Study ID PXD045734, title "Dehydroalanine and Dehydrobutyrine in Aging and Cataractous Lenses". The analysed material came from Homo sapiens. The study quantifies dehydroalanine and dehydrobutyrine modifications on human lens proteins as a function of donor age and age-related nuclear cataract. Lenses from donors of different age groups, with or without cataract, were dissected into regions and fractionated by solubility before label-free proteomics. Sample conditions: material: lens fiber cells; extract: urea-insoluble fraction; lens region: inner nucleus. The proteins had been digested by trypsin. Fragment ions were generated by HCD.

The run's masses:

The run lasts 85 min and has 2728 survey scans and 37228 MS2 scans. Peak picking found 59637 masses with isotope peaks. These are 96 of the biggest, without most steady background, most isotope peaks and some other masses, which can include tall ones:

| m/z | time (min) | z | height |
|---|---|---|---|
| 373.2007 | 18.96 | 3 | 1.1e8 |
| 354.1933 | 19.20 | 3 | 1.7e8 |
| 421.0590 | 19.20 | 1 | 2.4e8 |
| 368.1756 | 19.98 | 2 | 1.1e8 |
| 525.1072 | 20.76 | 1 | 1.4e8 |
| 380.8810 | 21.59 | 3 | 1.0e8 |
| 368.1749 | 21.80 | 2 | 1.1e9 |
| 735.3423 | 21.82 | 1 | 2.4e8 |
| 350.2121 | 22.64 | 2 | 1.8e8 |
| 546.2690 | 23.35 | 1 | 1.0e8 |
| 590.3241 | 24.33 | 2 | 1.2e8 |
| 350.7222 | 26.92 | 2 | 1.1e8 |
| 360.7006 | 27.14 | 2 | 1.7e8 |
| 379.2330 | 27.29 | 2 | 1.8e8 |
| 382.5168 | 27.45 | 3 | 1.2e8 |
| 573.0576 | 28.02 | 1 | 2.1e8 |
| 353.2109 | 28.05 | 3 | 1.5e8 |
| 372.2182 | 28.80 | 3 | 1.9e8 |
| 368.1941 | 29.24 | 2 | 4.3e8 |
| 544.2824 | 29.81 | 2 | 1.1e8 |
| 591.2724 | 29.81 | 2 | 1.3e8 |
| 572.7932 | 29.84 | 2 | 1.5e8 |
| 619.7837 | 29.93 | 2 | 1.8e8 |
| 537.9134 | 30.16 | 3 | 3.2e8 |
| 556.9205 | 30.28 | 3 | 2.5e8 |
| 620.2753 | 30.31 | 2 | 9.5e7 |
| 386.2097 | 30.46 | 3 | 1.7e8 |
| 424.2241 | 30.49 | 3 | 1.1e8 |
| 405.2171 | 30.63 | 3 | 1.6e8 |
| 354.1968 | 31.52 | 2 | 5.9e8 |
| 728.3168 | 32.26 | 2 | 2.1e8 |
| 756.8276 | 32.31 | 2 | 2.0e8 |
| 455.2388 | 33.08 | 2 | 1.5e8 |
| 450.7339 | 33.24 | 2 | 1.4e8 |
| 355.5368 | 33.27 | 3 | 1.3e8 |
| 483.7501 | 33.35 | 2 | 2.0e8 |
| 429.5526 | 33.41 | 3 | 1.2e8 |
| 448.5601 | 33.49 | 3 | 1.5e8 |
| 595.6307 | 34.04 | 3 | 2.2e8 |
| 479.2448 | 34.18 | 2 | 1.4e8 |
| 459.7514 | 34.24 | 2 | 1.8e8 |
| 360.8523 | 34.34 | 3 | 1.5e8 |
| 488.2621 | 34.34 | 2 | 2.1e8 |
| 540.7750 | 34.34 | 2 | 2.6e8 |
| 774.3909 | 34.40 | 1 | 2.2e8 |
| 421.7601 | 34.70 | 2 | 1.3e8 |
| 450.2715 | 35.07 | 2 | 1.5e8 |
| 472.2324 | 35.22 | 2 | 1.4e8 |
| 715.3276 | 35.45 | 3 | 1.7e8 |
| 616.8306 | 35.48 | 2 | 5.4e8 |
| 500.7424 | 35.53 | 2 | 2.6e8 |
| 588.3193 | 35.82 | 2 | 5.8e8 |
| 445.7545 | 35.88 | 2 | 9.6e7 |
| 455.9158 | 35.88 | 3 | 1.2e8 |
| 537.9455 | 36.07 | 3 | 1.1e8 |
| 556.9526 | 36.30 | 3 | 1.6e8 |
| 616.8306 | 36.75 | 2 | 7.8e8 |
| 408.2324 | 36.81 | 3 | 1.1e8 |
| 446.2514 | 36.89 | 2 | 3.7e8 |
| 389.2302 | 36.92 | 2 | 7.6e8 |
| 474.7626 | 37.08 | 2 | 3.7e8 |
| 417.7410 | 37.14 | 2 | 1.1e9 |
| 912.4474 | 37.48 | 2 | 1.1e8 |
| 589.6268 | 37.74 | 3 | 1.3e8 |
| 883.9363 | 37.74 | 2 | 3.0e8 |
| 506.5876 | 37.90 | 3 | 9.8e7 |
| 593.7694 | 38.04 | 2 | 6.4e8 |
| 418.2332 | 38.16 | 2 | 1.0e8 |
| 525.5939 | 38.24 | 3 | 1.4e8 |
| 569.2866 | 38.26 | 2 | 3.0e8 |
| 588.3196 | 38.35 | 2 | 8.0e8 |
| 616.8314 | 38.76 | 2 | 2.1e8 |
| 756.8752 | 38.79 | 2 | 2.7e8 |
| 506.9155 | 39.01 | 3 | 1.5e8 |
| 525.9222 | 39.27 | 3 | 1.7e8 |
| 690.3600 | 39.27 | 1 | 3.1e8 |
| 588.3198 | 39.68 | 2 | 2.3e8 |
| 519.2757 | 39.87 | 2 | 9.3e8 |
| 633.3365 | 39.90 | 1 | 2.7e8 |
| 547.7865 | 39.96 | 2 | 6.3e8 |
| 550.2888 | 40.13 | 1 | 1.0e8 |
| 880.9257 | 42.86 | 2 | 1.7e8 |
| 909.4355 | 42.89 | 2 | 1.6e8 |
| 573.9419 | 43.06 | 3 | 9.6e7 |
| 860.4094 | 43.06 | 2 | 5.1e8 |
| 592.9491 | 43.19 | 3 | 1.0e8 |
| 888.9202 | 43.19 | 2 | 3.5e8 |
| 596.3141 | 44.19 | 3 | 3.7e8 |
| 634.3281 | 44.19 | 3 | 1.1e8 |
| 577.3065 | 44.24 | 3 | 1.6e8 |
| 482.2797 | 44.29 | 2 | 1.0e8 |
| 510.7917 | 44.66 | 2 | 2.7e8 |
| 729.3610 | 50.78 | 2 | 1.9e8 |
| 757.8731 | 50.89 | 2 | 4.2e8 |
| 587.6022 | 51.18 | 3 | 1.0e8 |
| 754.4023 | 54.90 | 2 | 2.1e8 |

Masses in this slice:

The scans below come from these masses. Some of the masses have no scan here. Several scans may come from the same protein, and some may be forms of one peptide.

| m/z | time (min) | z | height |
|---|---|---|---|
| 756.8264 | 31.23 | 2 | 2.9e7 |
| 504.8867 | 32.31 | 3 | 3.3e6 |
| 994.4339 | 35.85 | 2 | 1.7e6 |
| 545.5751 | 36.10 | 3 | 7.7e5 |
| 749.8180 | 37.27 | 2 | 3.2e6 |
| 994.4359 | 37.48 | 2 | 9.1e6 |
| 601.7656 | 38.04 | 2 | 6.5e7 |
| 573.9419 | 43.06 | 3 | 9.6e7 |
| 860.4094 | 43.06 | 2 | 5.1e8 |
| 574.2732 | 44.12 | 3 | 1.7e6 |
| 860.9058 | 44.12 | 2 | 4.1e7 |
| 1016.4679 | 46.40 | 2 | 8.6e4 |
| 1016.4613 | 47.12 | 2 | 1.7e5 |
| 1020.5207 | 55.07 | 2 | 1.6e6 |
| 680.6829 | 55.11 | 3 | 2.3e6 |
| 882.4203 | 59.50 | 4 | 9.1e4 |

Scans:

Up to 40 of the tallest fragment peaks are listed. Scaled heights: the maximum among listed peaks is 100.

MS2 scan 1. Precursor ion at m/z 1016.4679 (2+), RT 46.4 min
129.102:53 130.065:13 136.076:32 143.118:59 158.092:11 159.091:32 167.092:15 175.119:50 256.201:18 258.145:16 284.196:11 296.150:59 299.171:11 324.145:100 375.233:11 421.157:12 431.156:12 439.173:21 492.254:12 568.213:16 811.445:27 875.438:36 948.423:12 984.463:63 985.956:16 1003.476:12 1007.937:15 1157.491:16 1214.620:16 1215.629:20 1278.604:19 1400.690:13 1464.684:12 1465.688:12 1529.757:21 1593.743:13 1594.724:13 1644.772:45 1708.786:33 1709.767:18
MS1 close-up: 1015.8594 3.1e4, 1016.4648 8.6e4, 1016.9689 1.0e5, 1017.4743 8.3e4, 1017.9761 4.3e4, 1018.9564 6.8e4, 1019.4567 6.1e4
Fragment ions:
| m/z | ion |
|---|---|
| 175.119 | y1+ |
| 375.233 | y3+ |
| 875.438 | y7+ |
| 1278.604 | y11+ |
| 1464.684 | y12+ |
| 1593.743 | y13+ |
| 1708.786 | y14+ |
| 324.145 | b2+ |
| 439.173 | b3+ |
| 568.213 | b4+ |
| 1157.491 | b9+ |
| 158.092 | y1-NH3+ |
| 811.445 | y7-CH4SO+ |
| 1214.620 | y11-CH4SO+ |
| 1644.772 | y14-CH4SO+ |
| 421.157 | b3-H2O+ |
| 296.150 | a2+ |
| 984.463 | precursor-CH4SO++ |
| 1007.937 | precursor-NH3++ |
| 431.156 | int WN[+0.9840]E |
| 159.091 | immonium W |
| 1215.629 | y11-CH4SO+ iso1 |
| 1465.688 | y12+ iso1 |
Candidates, best first:
* HWN[+0.9840]EWGAFQPQM[+15.9949]QSLR | 75%
* HWN[+0.9840]EWGAFQP[+15.9949]QMQSLR | 15%
Localization is not certain.

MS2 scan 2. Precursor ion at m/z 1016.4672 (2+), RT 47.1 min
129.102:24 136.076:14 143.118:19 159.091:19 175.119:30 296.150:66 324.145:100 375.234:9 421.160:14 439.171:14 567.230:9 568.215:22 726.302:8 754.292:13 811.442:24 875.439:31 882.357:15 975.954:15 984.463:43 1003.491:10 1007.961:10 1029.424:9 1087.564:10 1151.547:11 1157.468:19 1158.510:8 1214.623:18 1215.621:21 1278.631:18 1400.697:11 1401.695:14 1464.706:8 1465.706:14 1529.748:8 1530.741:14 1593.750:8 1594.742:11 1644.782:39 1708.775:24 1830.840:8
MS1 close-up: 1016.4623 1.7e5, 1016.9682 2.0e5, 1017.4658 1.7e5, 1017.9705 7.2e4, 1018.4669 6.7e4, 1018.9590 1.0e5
Fragment ions:
| m/z | ion |
|---|---|
| 175.119 | y1+ |
| 375.234 | y3+ |
| 875.439 | y7+ |
| 1003.491 | y8+ |
| 1278.631 | y11+ |
| 1464.706 | y12+ |
| 1593.750 | y13+ |
| 1708.775 | y14+ |
| 324.145 | b2+ |
| 439.171 | b3+ |
| 568.215 | b4+ |
| 754.292 | b5+ |
| 882.357 | b7+ |
| 1029.424 | b8+ |
| 1157.468 | b9+ |
| 811.442 | y7-CH4SO+ |
| 1214.623 | y11-CH4SO+ |
| 1400.697 | y12-CH4SO+ |
| 1529.748 | y13-CH4SO+ |
| 1644.782 | y14-CH4SO+ |
| 421.160 | b3-H2O+ |
| 296.150 | a2+ |
| 726.302 | a5+ |
| 984.463 | precursor-CH4SO++ |
| 1007.961 | precursor-NH3++ |
| 159.091 | immonium W |
| 1215.621 | y11-CH4SO+ iso1 |
| 1401.695 | y12-CH4SO+ iso1 |
| 1465.706 | y12+ iso1 |
| 1530.741 | y13-CH4SO+ iso1 |
| 1594.742 | y13+ iso1 |
Candidates, best first:
* HWN[+0.9840]EWGAFQPQM[+15.9949]QSLR | 80%
* HWN[+0.9840]EWGAFQP[+15.9949]QMQSLR | 15%
Localization is not certain.

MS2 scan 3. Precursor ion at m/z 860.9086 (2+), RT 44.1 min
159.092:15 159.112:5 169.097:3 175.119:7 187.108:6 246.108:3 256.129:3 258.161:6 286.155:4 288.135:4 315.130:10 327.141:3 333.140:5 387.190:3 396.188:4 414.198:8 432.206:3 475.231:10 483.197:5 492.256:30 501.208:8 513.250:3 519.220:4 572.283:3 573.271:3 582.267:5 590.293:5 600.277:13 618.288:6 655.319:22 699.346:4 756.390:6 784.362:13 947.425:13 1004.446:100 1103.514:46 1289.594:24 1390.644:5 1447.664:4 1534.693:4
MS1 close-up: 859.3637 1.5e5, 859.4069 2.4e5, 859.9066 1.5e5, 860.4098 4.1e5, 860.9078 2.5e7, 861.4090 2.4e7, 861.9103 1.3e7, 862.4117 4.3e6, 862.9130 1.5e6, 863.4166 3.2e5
Fragment ions:
| m/z | ion |
|---|---|
| 175.119 | y1+ |
| 492.256 | y4+ |
| 655.319 | y5+ |
| 784.362 | y6+ |
| 947.425 | y7+ |
| 1004.446 | y8+ |
| 1103.514 | y9+ |
| 1289.594 | y10+ |
| 1390.644 | y11+ |
| 1447.664 | y12+ |
| 1534.693 | y13+ |
| 187.108 | b2+ |
| 432.206 | b5+ |
| 618.288 | b6+ |
| 475.231 | y4-NH3+ |
| 169.097 | b2-H2O+ |
| 256.129 | b3-H2O+ |
| 414.198 | b5-H2O+ |
| 600.277 | b6-H2O+ |
| 699.346 | b7-H2O+ |
| 159.112 | a2+ |
| 590.293 | a6+ |
| 246.108 | int SGT |
| 258.161 | int WV-CO |
| 286.155 | int WV |
| 288.135 | int TW |
| 333.140 | int SSGT |
| 159.092 | immonium W |
Candidates, best first:
* VSSGTWVGYQ[+0.9840]YPGYR | 99%

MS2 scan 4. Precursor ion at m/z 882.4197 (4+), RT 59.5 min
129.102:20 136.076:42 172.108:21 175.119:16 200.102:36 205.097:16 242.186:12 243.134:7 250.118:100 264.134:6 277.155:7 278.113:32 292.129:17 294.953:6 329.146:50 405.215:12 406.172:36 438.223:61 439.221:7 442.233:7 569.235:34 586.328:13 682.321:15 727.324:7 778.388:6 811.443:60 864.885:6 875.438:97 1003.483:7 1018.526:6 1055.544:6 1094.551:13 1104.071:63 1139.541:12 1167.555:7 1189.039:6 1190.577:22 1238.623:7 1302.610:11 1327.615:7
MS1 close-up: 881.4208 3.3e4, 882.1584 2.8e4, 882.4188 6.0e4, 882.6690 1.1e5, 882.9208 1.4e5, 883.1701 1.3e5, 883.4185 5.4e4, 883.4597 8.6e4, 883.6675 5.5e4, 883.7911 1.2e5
Fragment ions:
| m/z | ion |
|---|---|
| 175.119 | y1+ |
| 778.388 | y6+ |
| 875.438 | y7+ |
| 438.223 | y7++ |
| 1167.555 | y18++ |
| 278.113 | b2+ |
| 406.172 | b3+ |
| 569.235 | b4+ |
| 682.321 | b5+ |
| 1189.039 | b19++ |
| 586.328 | y5-CH4SO+ |
| 811.443 | y7-CH4SO+ |
| 250.118 | a2+ |
| 243.134 | int LE |
| 264.134 | int YQ-CO |
| 277.155 | int YL |
| 292.129 | int YQ |
| 405.215 | int QYL |
| 136.076 | immonium Y |
Candidates, best first:
* [+57.0215]-GYQYLLEPGDFRHWNEWGAFQPQM[+15.9949]QSLR | 40%

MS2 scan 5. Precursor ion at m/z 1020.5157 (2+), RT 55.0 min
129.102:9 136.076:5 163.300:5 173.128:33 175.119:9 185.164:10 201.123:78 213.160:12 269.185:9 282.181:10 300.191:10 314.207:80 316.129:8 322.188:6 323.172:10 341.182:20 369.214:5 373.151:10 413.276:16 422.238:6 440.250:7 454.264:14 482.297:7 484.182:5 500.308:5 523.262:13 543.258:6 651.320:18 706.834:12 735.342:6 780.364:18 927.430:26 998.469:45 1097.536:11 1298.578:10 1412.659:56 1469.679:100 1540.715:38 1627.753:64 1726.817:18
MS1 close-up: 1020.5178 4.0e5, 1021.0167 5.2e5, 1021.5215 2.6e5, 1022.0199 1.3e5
Fragment ions:
| m/z | ion |
|---|---|
| 175.119 | y1+ |
| 322.188 | y2+ |
| 523.262 | y4+ |
| 651.320 | y5+ |
| 780.364 | y6+ |
| 927.430 | y7+ |
| 998.469 | y8+ |
| 1097.536 | y9+ |
| 1412.659 | y11+ |
| 706.834 | y11++ |
| 1469.679 | y12+ |
| 735.342 | y12++ |
| 1540.715 | y13+ |
| 1627.753 | y14+ |
| 1726.817 | y15+ |
| 201.123 | b2+ |
| 314.207 | b3+ |
| 413.276 | b4+ |
| 500.308 | b5+ |
| 1298.578 | y10-NH3+ |
| 482.297 | b5-H2O+ |
| 173.128 | a2+ |
| 185.164 | int IV-CO |
| 213.160 | int IV |
| 282.181 | int IVS-H2O |
| 300.191 | int IVS |
| 316.129 | int PW[+31.9898] |
| 373.151 | int GPW[+31.9898] |
Candidates, best first:
* SIIVSAGPW[+31.9898]VAFEQSNFR | 90%

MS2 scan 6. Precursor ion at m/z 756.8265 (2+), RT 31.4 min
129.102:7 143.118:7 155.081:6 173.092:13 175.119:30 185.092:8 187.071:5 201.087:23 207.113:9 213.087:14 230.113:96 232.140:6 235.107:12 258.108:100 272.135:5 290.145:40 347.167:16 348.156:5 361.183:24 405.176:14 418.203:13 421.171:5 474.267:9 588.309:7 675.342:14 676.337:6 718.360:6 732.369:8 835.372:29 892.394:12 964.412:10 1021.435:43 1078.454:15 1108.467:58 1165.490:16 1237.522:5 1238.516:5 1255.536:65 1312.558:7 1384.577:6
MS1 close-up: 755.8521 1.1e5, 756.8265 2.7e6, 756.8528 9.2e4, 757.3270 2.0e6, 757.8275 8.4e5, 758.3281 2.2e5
Fragment ions:
| m/z | ion |
|---|---|
| 175.119 | y1+ |
| 290.145 | y2+ |
| 361.183 | y3+ |
| 474.267 | y4+ |
| 588.309 | y5+ |
| 675.342 | y6+ |
| 835.372 | y7+ |
| 964.412 | y8+ |
| 1021.435 | y9+ |
| 1108.467 | y10+ |
| 1255.536 | y11+ |
| 1384.577 | y12+ |
| 258.108 | b2+ |
| 405.176 | b3+ |
| 272.135 | y2-H2O+ |
| 1237.522 | y11-H2O+ |
| 1238.516 | y11-NH3+ |
| 230.113 | a2+ |
| 187.071 | int GE |
| 207.113 | int FS-CO |
| 235.107 | int FS |
| 421.171 | int EFSG |
Candidates, best first:
* [+57.0215]-AEFSGEC[+57.0215]SNLADR | 80%

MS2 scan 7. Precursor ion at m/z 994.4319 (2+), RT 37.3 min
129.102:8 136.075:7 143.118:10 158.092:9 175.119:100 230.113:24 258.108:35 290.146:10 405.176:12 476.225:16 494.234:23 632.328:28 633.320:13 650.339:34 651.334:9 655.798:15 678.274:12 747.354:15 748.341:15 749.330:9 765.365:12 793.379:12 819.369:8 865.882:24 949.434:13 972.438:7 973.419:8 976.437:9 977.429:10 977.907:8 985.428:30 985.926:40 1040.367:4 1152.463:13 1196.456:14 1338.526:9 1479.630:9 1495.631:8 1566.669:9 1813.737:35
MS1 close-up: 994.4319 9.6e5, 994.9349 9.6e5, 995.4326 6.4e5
Fragment ions:
| m/z | ion |
|---|---|
| 175.119 | y1+ |
| 290.146 | y2+ |
| 494.234 | y4+ |
| 650.339 | y5+ |
| 765.365 | y6+ |
| 655.798 | y11++ |
| 865.882 | y15++ |
| 258.108 | b2+ |
| 405.176 | b3+ |
| 678.274 | b6+ |
| 1152.463 | b10+ |
| 1338.526 | b12+ |
| 1813.737 | b16+ |
| 158.092 | y1-NH3+ |
| 476.225 | y4-H2O+ |
| 632.328 | y5-H2O+ |
| 747.354 | y6-H2O+ |
| 748.341 | y6-NH3+ |
| 819.369 | y7-NH3+ |
| 1479.630 | y13-NH3+ |
| 1566.669 | y14-NH3+ |
| 230.113 | a2+ |
| 985.428 | precursor-H2O++ |
| 985.926 | precursor-NH3++ |
Candidates, best first:
* [+57.0215]-AEFSGEC[+57.0215]SNLADRGFDR | 60%
* AE[+57.0215]FSGEC[+57.0215]SNLADRGFDR | 10%
Localization is not certain.

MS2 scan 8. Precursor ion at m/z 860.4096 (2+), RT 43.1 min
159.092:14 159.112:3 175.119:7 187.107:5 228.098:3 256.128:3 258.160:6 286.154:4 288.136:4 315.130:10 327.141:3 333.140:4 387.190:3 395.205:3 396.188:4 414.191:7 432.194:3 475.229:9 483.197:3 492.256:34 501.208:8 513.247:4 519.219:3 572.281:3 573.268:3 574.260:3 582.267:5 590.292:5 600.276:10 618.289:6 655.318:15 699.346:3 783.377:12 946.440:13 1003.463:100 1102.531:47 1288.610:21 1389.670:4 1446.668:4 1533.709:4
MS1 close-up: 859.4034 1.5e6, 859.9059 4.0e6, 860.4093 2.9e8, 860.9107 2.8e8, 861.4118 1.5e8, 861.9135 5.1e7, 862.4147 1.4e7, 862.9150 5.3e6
Compared with scan 3, this peptide measures about 1.00 Da lighter. Recurring here: that scan's b2+, b6+, y1+, y4+ and y5+. Moved by the same mass: scan 3's y6+ to 783.377, y7+ to 946.440, y8+ to 1003.463, y9+ to 1102.531, y10+ to 1288.610.
Fragment ions:
| m/z | ion |
|---|---|
| 175.119 | y1+ |
| 395.205 | y3+ |
| 492.256 | y4+ |
| 655.318 | y5+ |
| 783.377 | y6+ |
| 946.440 | y7+ |
| 1003.463 | y8+ |
| 1102.531 | y9+ |
| 1288.610 | y10+ |
| 1389.670 | y11+ |
| 1446.668 | y12+ |
| 1533.709 | y13+ |
| 187.107 | b2+ |
| 618.289 | b6+ |
| 475.229 | y4-NH3+ |
| 256.128 | b3-H2O+ |
| 600.276 | b6-H2O+ |
| 699.346 | b7-H2O+ |
| 159.112 | a2+ |
| 590.292 | a6+ |
| 258.160 | int WV-CO |
| 286.154 | int WV |
| 288.136 | int TW |
| 333.140 | int SSGT |
| 159.092 | immonium W |
Candidates, best first:
* VSSGTWVGYQYPGYR | 99%

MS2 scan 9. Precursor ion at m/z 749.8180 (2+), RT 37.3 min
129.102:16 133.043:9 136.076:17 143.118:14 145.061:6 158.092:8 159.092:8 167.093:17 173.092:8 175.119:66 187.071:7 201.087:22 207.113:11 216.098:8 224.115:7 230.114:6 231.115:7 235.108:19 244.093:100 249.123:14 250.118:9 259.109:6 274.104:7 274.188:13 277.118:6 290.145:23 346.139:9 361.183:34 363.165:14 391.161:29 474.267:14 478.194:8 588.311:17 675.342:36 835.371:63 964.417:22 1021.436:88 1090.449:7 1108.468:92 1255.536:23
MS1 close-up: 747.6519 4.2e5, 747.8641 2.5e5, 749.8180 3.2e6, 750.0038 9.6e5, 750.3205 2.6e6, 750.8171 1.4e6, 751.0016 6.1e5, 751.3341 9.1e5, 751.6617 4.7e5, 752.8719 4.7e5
Fragment ions:
| m/z | ion |
|---|---|
| 175.119 | y1+ |
| 290.145 | y2+ |
| 361.183 | y3+ |
| 474.267 | y4+ |
| 588.311 | y5+ |
| 675.342 | y6+ |
| 835.371 | y7+ |
| 964.417 | y8+ |
| 1021.436 | y9+ |
| 1108.468 | y10+ |
| 1255.536 | y11+ |
| 244.093 | b2+ |
| 391.161 | b3+ |
| 478.194 | b4+ |
| 158.092 | y1-NH3+ |
| 1090.449 | y10-H2O+ |
| 216.098 | a2+ |
| 363.165 | a3+ |
| 145.061 | int SG |
| 187.071 | int GE |
| 207.113 | int FS-CO |
| 235.108 | int FS |
| 249.123 | int EF-CO |
| 259.109 | int EF-H2O |
| 274.104 | int SGE |
| 277.118 | int EF |
| 133.043 | immonium C(cam) |
Candidates, best first:
* [+43.0058]-AEFSGEC[+57.0215]SNLADR | 90%

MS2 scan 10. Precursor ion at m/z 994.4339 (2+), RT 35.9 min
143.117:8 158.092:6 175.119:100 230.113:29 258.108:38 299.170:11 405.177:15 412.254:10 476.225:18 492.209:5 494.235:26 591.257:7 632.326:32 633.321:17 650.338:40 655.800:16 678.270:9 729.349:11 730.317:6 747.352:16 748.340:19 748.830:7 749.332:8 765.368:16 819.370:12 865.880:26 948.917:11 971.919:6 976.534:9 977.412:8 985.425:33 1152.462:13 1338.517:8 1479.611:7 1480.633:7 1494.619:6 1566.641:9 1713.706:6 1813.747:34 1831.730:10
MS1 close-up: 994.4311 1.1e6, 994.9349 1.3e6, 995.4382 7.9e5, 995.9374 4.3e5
Fragment ions:
| m/z | ion |
|---|---|
| 175.119 | y1+ |
| 494.235 | y4+ |
| 650.338 | y5+ |
| 765.368 | y6+ |
| 655.800 | y11++ |
| 748.830 | y13++ |
| 865.880 | y15++ |
| 258.108 | b2+ |
| 405.177 | b3+ |
| 492.209 | b4+ |
| 678.270 | b6+ |
| 1152.462 | b10+ |
| 1338.517 | b12+ |
| 1494.619 | b13+ |
| 1813.747 | b16+ |
| 158.092 | y1-NH3+ |
| 476.225 | y4-H2O+ |
| 632.326 | y5-H2O+ |
| 747.352 | y6-H2O+ |
| 748.340 | y6-NH3+ |
| 819.370 | y7-NH3+ |
| 1479.611 | y13-NH3+ |
| 1566.641 | y14-NH3+ |
| 1713.706 | y15-NH3+ |
| 230.113 | a2+ |
| 985.425 | precursor-H2O++ |
| 299.170 | int NLA |
| 749.332 | y13++ iso1 |
Candidates, best first:
* [+57.0215]-AEFSGEC[+57.0215]SNLADRGFDR | 55%
* AE[+57.0215]FSGEC[+57.0215]SNLADRGFDR | 15%
Localization is not certain.

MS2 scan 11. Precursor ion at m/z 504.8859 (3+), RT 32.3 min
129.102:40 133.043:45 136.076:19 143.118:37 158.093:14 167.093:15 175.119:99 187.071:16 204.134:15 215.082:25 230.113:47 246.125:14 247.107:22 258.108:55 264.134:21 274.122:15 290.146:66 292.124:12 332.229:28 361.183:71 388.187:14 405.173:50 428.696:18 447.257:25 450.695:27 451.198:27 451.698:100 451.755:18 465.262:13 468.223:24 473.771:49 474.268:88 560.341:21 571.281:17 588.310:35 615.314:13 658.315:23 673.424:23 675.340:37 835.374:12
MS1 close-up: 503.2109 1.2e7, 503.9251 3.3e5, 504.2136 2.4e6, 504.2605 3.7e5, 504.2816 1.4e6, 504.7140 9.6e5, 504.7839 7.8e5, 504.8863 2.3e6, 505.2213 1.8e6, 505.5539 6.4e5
Relative to scan 9, this peptide measures about 14.01 Da heavier. Recurring here: scan 9's y1+, y2+, y3+, y4+, y5+, y6+ and y7+. Shifted by that mass: that scan's b2+ to 258.108, b3+ to 405.173.
Fragment ions:
| m/z | ion |
|---|---|
| 175.119 | y1+ |
| 290.146 | y2+ |
| 361.183 | y3+ |
| 474.268 | y4+ |
| 588.310 | y5+ |
| 675.340 | y6+ |
| 835.374 | y7+ |
| 258.108 | b2+ |
| 405.173 | b3+ |
| 158.093 | y1-NH3+ |
| 571.281 | y5-NH3+ |
| 658.315 | y6-NH3+ |
| 230.113 | a2+ |
| 187.071 | int GE |
| 133.043 | immonium C(cam) |
Candidates, best first:
* [+57.0215]-AEFSGEC[+57.0215]SNLADR | 75%

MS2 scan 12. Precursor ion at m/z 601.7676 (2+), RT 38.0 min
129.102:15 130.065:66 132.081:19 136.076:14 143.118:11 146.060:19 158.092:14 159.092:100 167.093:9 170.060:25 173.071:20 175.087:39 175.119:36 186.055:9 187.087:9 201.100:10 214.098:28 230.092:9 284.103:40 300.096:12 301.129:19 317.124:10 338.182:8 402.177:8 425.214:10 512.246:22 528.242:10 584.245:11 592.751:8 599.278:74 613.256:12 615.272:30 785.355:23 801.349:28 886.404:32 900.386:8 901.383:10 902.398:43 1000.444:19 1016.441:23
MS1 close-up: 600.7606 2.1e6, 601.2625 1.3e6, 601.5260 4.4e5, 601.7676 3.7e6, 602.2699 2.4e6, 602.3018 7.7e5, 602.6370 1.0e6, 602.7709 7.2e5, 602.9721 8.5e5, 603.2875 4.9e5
Fragment ions:
| m/z | ion |
|---|---|
| 175.119 | y1+ |
| 338.182 | y2+ |
| 425.214 | y3+ |
| 512.246 | y4+ |
| 599.278 | y5+ |
| 801.349 | y6+ |
| 902.398 | y7+ |
| 1016.441 | y8+ |
| 301.129 | b2+ |
| 402.177 | b3+ |
| 158.092 | y1-NH3+ |
| 284.103 | b2-NH3+ |
| 136.076 | immonium Y |
| 159.092 | immonium W |
Candidates, best first:
* WNTW[+15.9949]SSSYR | 75%

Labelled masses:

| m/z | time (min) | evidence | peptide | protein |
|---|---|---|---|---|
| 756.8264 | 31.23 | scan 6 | [+57.0215]-AEFSGEC[+57.0215]SNLADR (uncertain) | CRYBB1, if the peptide is right |
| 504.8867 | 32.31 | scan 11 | [+57.0215]-AEFSGEC[+57.0215]SNLADR (uncertain) | CRYBB1, if the peptide is right |
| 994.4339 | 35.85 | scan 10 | [+57.0215]-AEFSGEC[+57.0215]SNLADRGFDR (uncertain) | CRYBB1, if the peptide is right |
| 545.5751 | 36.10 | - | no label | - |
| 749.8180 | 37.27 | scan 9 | [+43.0058]-AEFSGEC[+57.0215]SNLADR | CRYBB1 |
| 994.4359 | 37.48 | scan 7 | [+57.0215]-AEFSGEC[+57.0215]SNLADRGFDR (uncertain) | CRYBB1, if the peptide is right |
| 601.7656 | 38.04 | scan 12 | WNTW[+15.9949]SSSYR (uncertain) | CRYBB1, if the peptide is right |
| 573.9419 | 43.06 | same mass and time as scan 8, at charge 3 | VSSGTWVGYQYPGYR | CRYBB1 |
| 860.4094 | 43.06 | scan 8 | VSSGTWVGYQYPGYR | CRYBB1 |
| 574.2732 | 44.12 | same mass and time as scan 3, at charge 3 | VSSGTWVGYQ[+0.9840]YPGYR | CRYBB1 |
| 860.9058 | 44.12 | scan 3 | VSSGTWVGYQ[+0.9840]YPGYR | CRYBB1 |
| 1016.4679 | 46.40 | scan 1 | HWN[+0.9840]EWGAFQPQM[+15.9949]QSLR (site uncertain) | CRYBB1 |
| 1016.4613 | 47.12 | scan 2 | HWN[+0.9840]EWGAFQPQM[+15.9949]QSLR (site uncertain) | CRYBB1 |
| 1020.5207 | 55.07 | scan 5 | SIIVSAGPW[+31.9898]VAFEQSNFR | CRYBB1 |
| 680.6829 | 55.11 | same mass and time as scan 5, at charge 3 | SIIVSAGPW[+31.9898]VAFEQSNFR | CRYBB1 |
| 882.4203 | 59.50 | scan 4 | [+57.0215]-GYQYLLEPGDFRHWNEWGAFQPQM[+15.9949]QSLR (only a guess) | CRYBB1, if the peptide is right |

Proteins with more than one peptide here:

- Scans 1, 2, 3, 5, 8 and 9: 4 peptides of Beta-crystallin B1 (CRYBB1, P53674). These scans cover residues 74-86, 93-110, 188-202 and 215-230 of its 252 residues. Scans 4, 6, 7, 10, 11 and 12 may belong here too.